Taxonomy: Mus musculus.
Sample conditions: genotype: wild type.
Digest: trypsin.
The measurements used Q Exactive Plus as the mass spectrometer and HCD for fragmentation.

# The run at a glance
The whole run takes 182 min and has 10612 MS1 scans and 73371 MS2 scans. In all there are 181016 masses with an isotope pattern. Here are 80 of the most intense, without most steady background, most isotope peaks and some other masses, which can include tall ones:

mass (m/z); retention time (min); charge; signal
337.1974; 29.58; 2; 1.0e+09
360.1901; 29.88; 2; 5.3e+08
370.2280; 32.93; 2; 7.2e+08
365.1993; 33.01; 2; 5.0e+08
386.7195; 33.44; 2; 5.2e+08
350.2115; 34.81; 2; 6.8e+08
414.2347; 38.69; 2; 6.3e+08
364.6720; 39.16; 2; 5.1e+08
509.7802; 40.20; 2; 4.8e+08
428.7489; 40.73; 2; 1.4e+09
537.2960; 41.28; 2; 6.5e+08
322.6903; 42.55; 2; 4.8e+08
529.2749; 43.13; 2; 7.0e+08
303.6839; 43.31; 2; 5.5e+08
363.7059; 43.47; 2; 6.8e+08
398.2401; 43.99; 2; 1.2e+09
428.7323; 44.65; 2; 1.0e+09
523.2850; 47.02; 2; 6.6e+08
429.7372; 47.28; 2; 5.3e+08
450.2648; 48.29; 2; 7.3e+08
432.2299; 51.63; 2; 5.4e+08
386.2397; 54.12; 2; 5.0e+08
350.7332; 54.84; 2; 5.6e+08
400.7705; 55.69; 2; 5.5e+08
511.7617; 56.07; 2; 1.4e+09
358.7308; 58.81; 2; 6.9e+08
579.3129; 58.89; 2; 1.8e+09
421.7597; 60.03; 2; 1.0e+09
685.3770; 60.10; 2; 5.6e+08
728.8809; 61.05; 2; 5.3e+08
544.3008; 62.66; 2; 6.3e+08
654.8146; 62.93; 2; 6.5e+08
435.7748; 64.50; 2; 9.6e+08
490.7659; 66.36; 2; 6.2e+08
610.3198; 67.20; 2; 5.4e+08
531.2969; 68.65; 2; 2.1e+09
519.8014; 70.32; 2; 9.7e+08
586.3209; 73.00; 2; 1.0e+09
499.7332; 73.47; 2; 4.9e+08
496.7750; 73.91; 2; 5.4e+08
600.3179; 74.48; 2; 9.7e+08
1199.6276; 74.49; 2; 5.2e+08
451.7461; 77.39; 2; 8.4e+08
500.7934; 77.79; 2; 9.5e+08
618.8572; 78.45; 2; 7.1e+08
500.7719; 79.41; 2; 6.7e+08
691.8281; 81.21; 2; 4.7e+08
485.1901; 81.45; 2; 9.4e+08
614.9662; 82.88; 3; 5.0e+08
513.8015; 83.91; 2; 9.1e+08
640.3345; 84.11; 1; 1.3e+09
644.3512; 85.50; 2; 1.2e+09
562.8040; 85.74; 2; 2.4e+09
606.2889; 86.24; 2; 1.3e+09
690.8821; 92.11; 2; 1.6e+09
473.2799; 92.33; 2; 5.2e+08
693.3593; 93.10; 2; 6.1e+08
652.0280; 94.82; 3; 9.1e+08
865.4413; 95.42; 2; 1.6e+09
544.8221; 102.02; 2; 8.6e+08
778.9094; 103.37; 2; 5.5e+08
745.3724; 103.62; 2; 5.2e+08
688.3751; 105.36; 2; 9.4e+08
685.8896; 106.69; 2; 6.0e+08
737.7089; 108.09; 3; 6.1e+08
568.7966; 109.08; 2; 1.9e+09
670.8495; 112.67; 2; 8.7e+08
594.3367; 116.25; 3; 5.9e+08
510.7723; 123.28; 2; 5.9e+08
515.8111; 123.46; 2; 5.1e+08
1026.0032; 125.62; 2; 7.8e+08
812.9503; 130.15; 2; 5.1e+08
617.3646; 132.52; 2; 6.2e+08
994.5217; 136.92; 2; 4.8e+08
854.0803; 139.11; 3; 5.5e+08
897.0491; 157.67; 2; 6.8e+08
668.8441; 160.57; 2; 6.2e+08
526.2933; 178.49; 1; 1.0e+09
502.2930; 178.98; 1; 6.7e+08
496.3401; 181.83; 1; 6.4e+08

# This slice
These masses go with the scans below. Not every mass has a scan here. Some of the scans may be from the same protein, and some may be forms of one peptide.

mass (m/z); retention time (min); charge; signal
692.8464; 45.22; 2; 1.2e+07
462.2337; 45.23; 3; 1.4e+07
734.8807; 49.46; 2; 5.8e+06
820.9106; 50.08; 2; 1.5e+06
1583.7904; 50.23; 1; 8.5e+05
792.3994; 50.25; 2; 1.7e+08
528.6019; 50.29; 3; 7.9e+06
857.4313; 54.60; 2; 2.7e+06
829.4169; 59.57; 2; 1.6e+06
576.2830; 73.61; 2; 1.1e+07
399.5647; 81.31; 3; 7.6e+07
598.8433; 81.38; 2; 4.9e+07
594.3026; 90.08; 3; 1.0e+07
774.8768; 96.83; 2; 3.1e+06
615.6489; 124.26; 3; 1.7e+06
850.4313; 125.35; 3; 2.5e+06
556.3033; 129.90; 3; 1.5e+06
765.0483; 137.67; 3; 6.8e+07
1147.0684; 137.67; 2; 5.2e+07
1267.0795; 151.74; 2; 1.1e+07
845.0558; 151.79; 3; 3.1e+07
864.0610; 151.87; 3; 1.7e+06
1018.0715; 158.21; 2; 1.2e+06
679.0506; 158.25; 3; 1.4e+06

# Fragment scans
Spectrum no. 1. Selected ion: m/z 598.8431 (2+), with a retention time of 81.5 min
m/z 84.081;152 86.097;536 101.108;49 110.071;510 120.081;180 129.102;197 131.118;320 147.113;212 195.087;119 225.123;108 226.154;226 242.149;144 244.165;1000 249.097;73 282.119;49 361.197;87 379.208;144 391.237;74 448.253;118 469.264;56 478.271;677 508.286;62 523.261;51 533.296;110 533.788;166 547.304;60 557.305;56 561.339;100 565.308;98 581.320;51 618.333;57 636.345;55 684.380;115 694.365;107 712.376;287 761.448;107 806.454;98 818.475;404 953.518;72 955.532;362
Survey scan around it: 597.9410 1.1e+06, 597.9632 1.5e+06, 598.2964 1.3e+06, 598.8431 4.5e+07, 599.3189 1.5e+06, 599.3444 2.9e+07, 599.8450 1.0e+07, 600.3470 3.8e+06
Candidate: LQHGSILGFPK [99%]
From: Glutamate dehydrogenase 1, mitochondrial (Glud1, P26443)
Marked peaks: 84.081 is imm K-17, 86.097 is imm L/I, 101.108 is imm K, 110.071 is imm H, 120.081 is imm F, 129.102 is y1-18, 147.113 is y1, 195.087 is int. HG, 225.123 is b2-17, 226.154 is y2-18, 242.149 is b2, 244.165 is y2, 282.119 is int. HGS, 361.197 is b3-18, 379.208 is b3, 391.237 is y3, 448.253 is y4, 469.264 is y9-18^2+, 478.271 is y9^2+, 523.261 is b5, 533.296 is y10-18^2+, 533.788 is y10-17^2+, 561.339 is y5, 618.333 is b6-18, 636.345 is b6, 761.448 is y7, 806.454 is b8, 818.475 is y8, 953.518 is b9, 955.532 is y9

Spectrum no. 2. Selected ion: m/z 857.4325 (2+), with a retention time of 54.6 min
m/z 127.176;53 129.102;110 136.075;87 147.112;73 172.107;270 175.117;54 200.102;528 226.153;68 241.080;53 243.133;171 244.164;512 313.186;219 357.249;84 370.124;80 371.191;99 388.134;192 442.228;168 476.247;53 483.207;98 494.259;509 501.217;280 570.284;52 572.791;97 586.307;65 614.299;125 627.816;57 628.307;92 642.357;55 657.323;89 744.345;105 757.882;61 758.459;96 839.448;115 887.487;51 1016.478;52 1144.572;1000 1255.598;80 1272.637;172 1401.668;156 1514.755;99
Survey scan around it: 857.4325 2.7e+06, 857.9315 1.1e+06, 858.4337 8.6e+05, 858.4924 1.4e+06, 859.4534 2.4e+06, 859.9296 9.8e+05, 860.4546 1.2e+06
Candidate: [+57.0215]-AALEQPC[+57.0215]EGSLTRPK [70%] / anything else [30%]
From: Complexin-2 (Cplx2, P84086), if the peptide is right
Marked peaks: 129.102 is y1-18, 147.112 is y1, 172.107 is a2, 200.102 is b2, 226.153 is y2-18, 243.133 is int. LE, 244.164 is y2, 313.186 is b3, 371.191 is int. LEQ, 442.228 is b4, 570.284 is b5, 572.791 is y10^2+, 627.816 is y11-18^2+, 628.307 is y11-17^2+, 757.882 is y13^2+, 887.487 is y8, 1144.572 is y10, 1255.598 is y11-17, 1272.637 is y11, 1401.668 is y12, 1514.755 is y13

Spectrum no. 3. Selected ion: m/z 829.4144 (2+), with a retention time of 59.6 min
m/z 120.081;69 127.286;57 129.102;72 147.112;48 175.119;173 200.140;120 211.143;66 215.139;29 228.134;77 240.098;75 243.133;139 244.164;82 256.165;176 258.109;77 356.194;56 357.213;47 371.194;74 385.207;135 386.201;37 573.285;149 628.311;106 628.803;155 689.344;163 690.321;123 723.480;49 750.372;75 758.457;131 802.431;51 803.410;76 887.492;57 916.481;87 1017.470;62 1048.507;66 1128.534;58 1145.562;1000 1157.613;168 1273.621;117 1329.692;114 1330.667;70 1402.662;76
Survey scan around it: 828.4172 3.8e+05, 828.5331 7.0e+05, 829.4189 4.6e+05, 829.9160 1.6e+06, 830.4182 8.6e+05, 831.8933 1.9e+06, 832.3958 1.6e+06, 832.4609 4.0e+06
Candidate: unassigned

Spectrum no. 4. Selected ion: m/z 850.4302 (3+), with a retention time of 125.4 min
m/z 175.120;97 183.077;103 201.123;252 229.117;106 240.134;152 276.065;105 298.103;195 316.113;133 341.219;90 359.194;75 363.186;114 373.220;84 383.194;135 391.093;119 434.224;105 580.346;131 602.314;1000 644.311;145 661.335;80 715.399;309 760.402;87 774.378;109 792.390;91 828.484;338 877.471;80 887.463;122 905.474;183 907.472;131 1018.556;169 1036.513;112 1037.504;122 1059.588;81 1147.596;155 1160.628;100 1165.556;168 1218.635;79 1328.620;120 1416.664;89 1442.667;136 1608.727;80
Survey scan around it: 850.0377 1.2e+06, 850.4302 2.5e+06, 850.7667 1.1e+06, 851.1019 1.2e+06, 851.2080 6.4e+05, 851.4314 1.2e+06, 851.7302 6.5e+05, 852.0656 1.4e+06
Candidate: AK[+57.0215]VYEGSILEADC[+57.0215]DILIPAASEK [35%] / [+57.0215]-AKVYEGSILEADC[+57.0215]DILIPAASEK [35%] / anything else [30%]
The peaks do not settle the modification site.
From: Glutamate dehydrogenase 1, mitochondrial (Glud1, P26443), if the peptide is right
Marked peaks (top candidate): 201.123 is int. SI, 229.117 is int. DI, 240.134 is b2-17, 276.065 is int. DC[+57.0215], 298.103 is int. EAD-18, 316.113 is int. EAD, 363.186 is y3, 391.093 is int. DC[+57.0215]D, 434.224 is y4, 602.314 is y6, 715.399 is y7, 774.378 is b7-18, 792.390 is b7, 828.484 is y8, 877.471 is a8, 887.463 is b8-18, 905.474 is b8, 1018.556 is b9, 1147.596 is b10, 1218.635 is b11, 1608.727 is b14

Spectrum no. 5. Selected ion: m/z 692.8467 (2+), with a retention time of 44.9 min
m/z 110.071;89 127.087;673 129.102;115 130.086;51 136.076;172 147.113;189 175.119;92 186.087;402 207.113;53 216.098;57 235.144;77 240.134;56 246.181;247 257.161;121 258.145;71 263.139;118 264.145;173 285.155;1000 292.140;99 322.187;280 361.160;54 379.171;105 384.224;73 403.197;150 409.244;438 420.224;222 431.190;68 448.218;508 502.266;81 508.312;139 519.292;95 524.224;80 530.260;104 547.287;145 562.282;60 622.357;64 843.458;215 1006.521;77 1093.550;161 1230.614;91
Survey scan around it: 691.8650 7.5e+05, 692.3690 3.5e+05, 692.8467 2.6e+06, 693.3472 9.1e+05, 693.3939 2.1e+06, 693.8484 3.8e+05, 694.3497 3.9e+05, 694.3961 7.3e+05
Candidate: [+57.0215]-PHSYPALSAEQK [85%] / anything else [15%]
From: Fructose-bisphosphate aldolase C (Aldoc, P05063)
Marked peaks: 110.071 is imm H, 127.087 is a1, 129.102 is y1-18, 130.086 is y1-17, 136.076 is imm Y, 147.113 is y1, 257.161 is y2-18, 258.145 is y2-17, 264.145 is a2, 292.140 is b2, 361.160 is b3-18, 379.171 is b3, 524.224 is b4-18, 562.282 is y5, 843.458 is y8, 1006.521 is y9, 1093.550 is y10, 1230.614 is y11

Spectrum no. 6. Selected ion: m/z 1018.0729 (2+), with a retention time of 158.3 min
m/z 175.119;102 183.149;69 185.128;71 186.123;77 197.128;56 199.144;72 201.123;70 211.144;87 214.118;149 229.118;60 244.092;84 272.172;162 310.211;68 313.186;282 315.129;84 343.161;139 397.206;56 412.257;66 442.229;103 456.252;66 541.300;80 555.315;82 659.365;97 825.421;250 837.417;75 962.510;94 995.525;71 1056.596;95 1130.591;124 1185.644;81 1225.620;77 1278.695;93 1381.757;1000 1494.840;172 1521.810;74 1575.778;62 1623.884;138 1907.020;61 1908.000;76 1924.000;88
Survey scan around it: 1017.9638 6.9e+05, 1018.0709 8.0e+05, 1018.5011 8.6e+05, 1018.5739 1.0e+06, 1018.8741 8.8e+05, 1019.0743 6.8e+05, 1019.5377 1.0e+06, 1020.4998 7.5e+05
Candidate: VVNVELPVEANLVWQLGR [99%]
From: Heat shock protein 105 kDa (Hsph1, Q61699)
Marked peaks: 175.119 is y1, 183.149 is int. LP-28, 186.123 is int. VN-28, 197.128 is int. PV, 199.144 is b2, 201.123 is int. VE-28, 211.144 is int. LP, 214.118 is int. VN, 229.118 is int. VE, 310.211 is int. LPV, 313.186 is b3, 315.129 is int. EAN, 343.161 is int. NVE, 397.206 is int. PVEA, 412.257 is b4, 442.229 is int. VNVE, 456.252 is y4-17, 541.300 is b5, 659.365 is y5, 962.510 is b9-17, 1056.596 is y9, 1185.644 is y10, 1381.757 is y12, 1494.840 is y13, 1623.884 is y14

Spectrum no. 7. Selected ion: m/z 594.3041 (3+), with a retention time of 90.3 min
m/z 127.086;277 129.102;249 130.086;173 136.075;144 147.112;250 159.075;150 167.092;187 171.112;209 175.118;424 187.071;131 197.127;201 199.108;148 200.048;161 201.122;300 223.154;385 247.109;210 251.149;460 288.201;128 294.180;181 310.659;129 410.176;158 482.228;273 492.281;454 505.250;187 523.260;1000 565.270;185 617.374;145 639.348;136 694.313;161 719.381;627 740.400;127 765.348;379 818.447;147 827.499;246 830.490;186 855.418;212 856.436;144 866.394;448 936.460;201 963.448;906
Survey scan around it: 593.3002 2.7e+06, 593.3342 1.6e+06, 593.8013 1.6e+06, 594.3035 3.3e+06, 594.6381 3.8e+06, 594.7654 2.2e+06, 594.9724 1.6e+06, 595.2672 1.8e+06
Candidate: [+57.0215]-HGGTIPVVPTAEFQDR [45%] / H[+57.0215]GGTIPVVPTAEFQDR [25%] / anything else [30%]
The peaks do not settle the modification site.
From: Glutamate dehydrogenase 1, mitochondrial (Glud1, P26443), if the peptide is right
Marked peaks (top candidate): 159.075 is int. GT, 167.092 is a1, 171.112 is int. PT-28, 175.118 is y1, 197.127 is int. PV, 199.108 is int. PT, 310.659 is b6^2+, 410.176 is b4, 482.228 is y8^2+, 505.250 is b5-18, 523.260 is b5, 565.270 is y4, 694.313 is y5, 719.381 is b7, 765.348 is y6, 818.447 is b8, 866.394 is y7, 963.448 is y8

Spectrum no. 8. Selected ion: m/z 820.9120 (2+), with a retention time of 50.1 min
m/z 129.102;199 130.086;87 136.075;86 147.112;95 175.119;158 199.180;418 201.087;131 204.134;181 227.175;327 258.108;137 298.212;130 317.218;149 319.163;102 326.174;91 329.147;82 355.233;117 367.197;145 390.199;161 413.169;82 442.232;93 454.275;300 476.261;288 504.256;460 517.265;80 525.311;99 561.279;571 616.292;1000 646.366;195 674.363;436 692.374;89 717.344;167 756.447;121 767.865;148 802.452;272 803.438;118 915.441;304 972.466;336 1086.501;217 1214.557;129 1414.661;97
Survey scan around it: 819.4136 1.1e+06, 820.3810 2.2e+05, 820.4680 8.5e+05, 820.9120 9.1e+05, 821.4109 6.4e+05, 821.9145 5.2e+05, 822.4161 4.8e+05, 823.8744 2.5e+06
Candidate: IIAEGANGPTTPEAD[+57.0215]K [75%] / anything else [25%]
From: Glutamate dehydrogenase 1, mitochondrial (Glud1, P26443), if the peptide is right
Marked peaks: 129.102 is y1-18, 130.086 is y1-17, 147.112 is y1, 199.180 is a2, 201.087 is int. AE, 227.175 is b2, 258.108 is int. AEG, 298.212 is b3, 319.163 is y2, 329.147 is int. AEGA, 390.199 is y3, 616.292 is y5, 717.344 is y6, 915.441 is y8, 972.466 is y9, 1086.501 is y10, 1214.557 is y12, 1414.661 is y14

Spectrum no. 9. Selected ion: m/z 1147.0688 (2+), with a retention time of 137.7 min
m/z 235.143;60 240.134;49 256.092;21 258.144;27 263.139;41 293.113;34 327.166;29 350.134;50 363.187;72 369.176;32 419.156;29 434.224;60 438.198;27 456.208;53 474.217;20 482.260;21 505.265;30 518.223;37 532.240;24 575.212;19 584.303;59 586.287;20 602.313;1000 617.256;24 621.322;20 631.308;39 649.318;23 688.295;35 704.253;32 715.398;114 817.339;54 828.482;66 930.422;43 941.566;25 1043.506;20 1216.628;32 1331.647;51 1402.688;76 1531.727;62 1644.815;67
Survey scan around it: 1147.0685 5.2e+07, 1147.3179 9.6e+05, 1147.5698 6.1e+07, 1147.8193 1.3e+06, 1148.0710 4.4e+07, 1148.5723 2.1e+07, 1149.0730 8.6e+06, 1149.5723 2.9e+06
Candidate: VYEGSILEADC[+57.0215]DILIPAASEK [99%]
From: Glutamate dehydrogenase 1, mitochondrial (Glud1, P26443)
Marked peaks: 235.143 is a2, 240.134 is int. PAA, 258.144 is y2-18, 263.139 is b2, 293.113 is int. YE, 327.166 is int. PAAS, 350.134 is int. YEG, 363.187 is y3, 434.224 is y4, 456.208 is int. PAASE, 505.265 is y5, 518.223 is b5-18, 584.303 is y6-18, 602.313 is y6, 621.322 is a6, 631.308 is b6-18, 649.318 is b6, 715.398 is y7, 828.482 is y8, 941.566 is y9, 1216.628 is y11, 1331.647 is y12, 1402.688 is y13, 1531.727 is y14, 1644.815 is y15

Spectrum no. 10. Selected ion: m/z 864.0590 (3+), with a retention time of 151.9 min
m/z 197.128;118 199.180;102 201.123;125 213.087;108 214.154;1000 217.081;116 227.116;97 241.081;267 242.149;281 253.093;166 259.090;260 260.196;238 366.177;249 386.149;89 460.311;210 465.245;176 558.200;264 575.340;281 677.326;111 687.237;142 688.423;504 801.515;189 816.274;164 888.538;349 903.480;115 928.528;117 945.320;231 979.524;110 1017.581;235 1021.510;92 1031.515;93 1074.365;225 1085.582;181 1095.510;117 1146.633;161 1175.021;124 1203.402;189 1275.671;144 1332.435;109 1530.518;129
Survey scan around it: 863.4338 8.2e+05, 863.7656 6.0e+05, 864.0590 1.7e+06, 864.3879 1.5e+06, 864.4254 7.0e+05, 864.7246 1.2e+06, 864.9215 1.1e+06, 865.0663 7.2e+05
Candidate: [+57.0215]-AIPAGC[+57.0215]GDEEEEEEESILDTVLK [35%] / anything else [65%]
From: Complexin-2 (Cplx2, P84086), if the peptide is right
Marked peaks: 201.123 is int. SI, 214.154 is a2, 217.081 is int. ES, 241.081 is int. EE-18, 242.149 is b2, 259.090 is int. EE, 260.196 is y2, 386.149 is int. PAGC[+57.0215], 460.311 is y4, 558.200 is int. PAGC[+57.0215]GD, 575.340 is y5, 688.423 is y6, 801.515 is y7, 888.538 is y8, 1017.581 is y9, 1146.633 is y10, 1175.021 is y21^2+, 1275.671 is y11

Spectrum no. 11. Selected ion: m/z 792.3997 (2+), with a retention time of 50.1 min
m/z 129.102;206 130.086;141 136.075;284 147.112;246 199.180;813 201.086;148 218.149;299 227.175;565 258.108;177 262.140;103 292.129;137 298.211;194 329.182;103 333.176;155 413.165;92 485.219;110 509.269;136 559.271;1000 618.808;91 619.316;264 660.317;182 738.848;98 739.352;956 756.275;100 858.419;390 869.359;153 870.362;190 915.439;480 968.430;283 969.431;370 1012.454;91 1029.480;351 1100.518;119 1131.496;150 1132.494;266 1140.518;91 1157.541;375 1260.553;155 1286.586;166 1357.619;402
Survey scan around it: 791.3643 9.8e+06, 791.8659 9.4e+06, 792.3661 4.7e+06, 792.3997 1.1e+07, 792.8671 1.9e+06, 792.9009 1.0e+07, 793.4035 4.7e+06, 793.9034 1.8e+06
Candidate: IIAEGANGPTTPEADK [99%]
From: Glutamate dehydrogenase 1, mitochondrial (Glud1, P26443)
Marked peaks: 129.102 is y1-18, 130.086 is y1-17, 147.112 is y1, 199.180 is a2, 201.086 is int. AE, 227.175 is b2, 258.108 is int. AEG, 262.140 is y2, 298.211 is b3, 333.176 is y3, 413.165 is int. PEAD, 559.271 is y5, 660.317 is y6, 858.419 is y8, 915.439 is y9, 1012.454 is y10-17, 1029.480 is y10, 1100.518 is y11, 1140.518 is y12-17, 1157.541 is y12, 1286.586 is y13, 1357.619 is y14

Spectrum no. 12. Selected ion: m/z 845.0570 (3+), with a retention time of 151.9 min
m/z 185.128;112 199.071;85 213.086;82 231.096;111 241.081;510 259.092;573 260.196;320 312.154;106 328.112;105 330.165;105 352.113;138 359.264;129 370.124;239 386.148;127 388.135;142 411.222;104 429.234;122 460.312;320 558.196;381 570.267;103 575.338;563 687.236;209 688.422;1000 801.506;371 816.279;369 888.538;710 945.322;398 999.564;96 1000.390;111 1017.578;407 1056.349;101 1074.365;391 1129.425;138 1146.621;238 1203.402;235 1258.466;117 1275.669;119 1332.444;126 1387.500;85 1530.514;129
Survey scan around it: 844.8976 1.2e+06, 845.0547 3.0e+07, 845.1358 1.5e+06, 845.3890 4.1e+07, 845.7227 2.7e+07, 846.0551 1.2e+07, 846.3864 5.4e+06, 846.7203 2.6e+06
Candidate: AIPAGC[+57.0215]GDEEEEEEESILDTVLK [99%]
From: Complexin-2 (Cplx2, P84086)
Marked peaks: 185.128 is b2, 231.096 is int. EE-28, 241.081 is int. EE-18, 259.092 is int. EE, 260.196 is y2, 312.154 is int. ESI-18, 330.165 is int. ESI, 359.264 is y3, 370.124 is int. EEE-18, 386.148 is int. PAGC[+57.0215], 388.135 is int. EEE, 429.234 is int. SILD, 460.312 is y4, 558.196 is int. PAGC[+57.0215]GD, 570.267 is b6, 575.338 is y5, 688.422 is y6, 801.506 is y7, 888.538 is y8, 999.564 is y9-18, 1017.578 is y9, 1146.621 is y10, 1275.669 is y11

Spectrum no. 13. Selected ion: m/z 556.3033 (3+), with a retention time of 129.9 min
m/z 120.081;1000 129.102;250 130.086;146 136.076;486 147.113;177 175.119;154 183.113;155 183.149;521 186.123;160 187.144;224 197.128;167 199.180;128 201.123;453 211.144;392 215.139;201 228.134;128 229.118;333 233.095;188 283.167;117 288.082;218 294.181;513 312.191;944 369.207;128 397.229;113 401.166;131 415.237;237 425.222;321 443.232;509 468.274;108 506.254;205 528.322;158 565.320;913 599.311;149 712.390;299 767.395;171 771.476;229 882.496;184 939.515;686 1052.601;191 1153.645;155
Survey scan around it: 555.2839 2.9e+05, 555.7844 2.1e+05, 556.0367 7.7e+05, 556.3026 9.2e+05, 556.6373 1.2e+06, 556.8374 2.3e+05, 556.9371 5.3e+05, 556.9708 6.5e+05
Candidate: IDGDITLGGLFPVHGR [99%]
From: Metabotropic glutamate receptor 4 (Grm4, Q68EF4)
Marked peaks: 120.081 is imm F, 175.119 is y1, 187.144 is int. IT-28, 197.128 is int. PV, 201.123 is a2, 215.139 is int. IT, 228.134 is int. LGG, 229.118 is b2, 283.167 is y5^2+, 288.082 is int. DGD, 401.166 is b4, 415.237 is int. GLFP, 468.274 is y4, 565.320 is y5, 712.390 is y6, 767.395 is b8-18, 882.496 is y8, 939.515 is y9, 1052.601 is y10, 1153.645 is y11

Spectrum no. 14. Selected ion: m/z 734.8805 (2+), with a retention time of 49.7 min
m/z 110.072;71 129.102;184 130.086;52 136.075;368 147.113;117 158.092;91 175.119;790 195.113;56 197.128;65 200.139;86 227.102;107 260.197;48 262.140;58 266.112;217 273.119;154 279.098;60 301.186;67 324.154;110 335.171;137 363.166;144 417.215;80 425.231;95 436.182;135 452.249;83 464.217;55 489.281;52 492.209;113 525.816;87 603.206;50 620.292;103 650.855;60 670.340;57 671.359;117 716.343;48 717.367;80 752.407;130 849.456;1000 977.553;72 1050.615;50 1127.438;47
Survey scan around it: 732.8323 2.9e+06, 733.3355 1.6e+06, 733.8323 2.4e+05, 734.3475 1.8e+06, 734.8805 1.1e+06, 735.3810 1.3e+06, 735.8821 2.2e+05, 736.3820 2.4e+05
Candidate: C[+57.0215]GSGGPPIITKPER [60%] / KM[+15.9949]C[+57.0215]EVVLGEFLK [5%] / anything else [35%]
Another sequence also explains some of the peaks.
From: Metabotropic glutamate receptor 4 (Grm4, Q68EF4), if the peptide is right
Marked peaks (top candidate): 158.092 is y1-17, 175.119 is y1, 525.816 is y9^2+, 1050.615 is y9

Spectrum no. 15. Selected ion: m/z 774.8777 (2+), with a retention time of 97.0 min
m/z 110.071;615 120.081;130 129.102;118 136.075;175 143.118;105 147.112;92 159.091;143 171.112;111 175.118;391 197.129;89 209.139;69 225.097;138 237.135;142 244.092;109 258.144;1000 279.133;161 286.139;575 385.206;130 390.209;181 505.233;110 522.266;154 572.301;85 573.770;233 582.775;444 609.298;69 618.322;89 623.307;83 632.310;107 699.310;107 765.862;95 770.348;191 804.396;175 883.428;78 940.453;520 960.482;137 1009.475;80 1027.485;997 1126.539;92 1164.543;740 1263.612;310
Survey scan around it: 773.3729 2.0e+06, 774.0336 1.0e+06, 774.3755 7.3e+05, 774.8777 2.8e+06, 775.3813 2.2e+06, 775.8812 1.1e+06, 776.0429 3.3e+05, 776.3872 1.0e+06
Candidate: [+57.0215]-DIVHSGLAYTMER [65%] / D[+57.0215]IVHSGLAYTMER [5%] / anything else [30%]
The peaks do not settle the modification site.
From: Glutamate dehydrogenase 1, mitochondrial (Glud1, P26443), if the peptide is right
Marked peaks (top candidate): 110.071 is imm H, 136.075 is imm Y, 143.118 is int. GL-28, 171.112 is int. GL, 175.118 is y1, 209.139 is int. VH-28, 225.097 is int. HS, 237.135 is int. VH, 258.144 is a2, 286.139 is b2, 385.206 is b3, 390.209 is b7^2+, 522.266 is b4, 573.770 is y10-18^2+, 582.775 is y10^2+, 609.298 is b5, 632.310 is y11^2+, 699.310 is y5, 770.348 is y6, 883.428 is y7, 940.453 is y8, 1009.475 is y9-18, 1027.485 is y9, 1164.543 is y10, 1263.612 is y11

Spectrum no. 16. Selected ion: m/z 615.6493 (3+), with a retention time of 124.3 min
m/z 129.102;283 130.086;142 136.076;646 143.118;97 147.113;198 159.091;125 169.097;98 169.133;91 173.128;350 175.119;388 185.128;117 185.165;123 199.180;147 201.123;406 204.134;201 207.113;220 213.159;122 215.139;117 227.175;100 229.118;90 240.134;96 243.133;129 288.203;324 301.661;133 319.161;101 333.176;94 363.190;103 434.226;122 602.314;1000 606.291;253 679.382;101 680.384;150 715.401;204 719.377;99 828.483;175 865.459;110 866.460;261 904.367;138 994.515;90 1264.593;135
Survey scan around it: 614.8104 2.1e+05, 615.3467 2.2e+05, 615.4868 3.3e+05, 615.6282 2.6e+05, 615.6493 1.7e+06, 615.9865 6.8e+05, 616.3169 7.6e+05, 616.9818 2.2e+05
Against scan 9, the neutral mass is about 448.20 Da lighter. Recurring here: scan 9's y3, y4, y6, y7 and y8. Moved by the same mass: scan 9's b6 to 201.123 (b2 here).
Candidate: SILEADC[+57.0215]DILIPAASEK [99%]
From: Glutamate dehydrogenase 1, mitochondrial (Glud1, P26443)
Marked peaks: 129.102 is y1-18, 130.086 is y1-17, 147.113 is y1, 173.128 is a2, 201.123 is b2, 240.134 is int. PAA, 301.661 is y6^2+, 363.190 is y3, 434.226 is y4, 602.314 is y6, 715.401 is y7, 828.483 is y8, 904.367 is b8

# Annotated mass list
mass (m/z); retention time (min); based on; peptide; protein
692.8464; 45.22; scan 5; [+57.0215]-PHSYPALSAEQK; Aldoc
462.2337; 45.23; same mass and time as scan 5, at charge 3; [+57.0215]-PHSYPALSAEQK; Aldoc
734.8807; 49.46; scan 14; C[+57.0215]GSGGPPIITKPER (uncertain); Grm4, if the peptide is right
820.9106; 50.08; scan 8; IIAEGANGPTTPEAD[+57.0215]K (uncertain); Glud1, if the peptide is right
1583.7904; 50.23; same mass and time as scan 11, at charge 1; IIAEGANGPTTPEADK; Glud1
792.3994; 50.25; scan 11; IIAEGANGPTTPEADK; Glud1
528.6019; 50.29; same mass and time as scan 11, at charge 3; IIAEGANGPTTPEADK; Glud1
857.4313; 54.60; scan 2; [+57.0215]-AALEQPC[+57.0215]EGSLTRPK (uncertain); Cplx2, if the peptide is right
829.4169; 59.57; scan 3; no label; -
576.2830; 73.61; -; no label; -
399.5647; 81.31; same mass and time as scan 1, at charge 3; LQHGSILGFPK; Glud1
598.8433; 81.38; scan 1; LQHGSILGFPK; Glud1
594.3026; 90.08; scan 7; [+57.0215]-HGGTIPVVPTAEFQDR (only a guess); Glud1, if the peptide is right
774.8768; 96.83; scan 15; [+57.0215]-DIVHSGLAYTMER (uncertain); Glud1, if the peptide is right
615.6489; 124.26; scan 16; SILEADC[+57.0215]DILIPAASEK; Glud1
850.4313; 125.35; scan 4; AK[+57.0215]VYEGSILEADC[+57.0215]DILIPAASEK (only a guess); Glud1, if the peptide is right
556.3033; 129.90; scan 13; IDGDITLGGLFPVHGR; Grm4
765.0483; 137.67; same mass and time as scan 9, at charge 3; VYEGSILEADC[+57.0215]DILIPAASEK; Glud1
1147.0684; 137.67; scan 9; VYEGSILEADC[+57.0215]DILIPAASEK; Glud1
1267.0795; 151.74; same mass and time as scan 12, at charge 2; AIPAGC[+57.0215]GDEEEEEEESILDTVLK; Cplx2
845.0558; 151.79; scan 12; AIPAGC[+57.0215]GDEEEEEEESILDTVLK; Cplx2
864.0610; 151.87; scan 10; [+57.0215]-AIPAGC[+57.0215]GDEEEEEEESILDTVLK (only a guess); Cplx2, if the peptide is right
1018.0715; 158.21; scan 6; VVNVELPVEANLVWQLGR; Hsph1
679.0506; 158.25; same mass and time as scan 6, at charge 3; VVNVELPVEANLVWQLGR; Hsph1

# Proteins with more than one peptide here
- Scans 1, 9, 11 and 16: 4 peptides of Glutamate dehydrogenase 1, mitochondrial (Glud1, P26443). These scans cover residues 353-363, 366-386 and 400-415 of its 558 residues. Scans 4, 7, 8 and 15 may belong here too.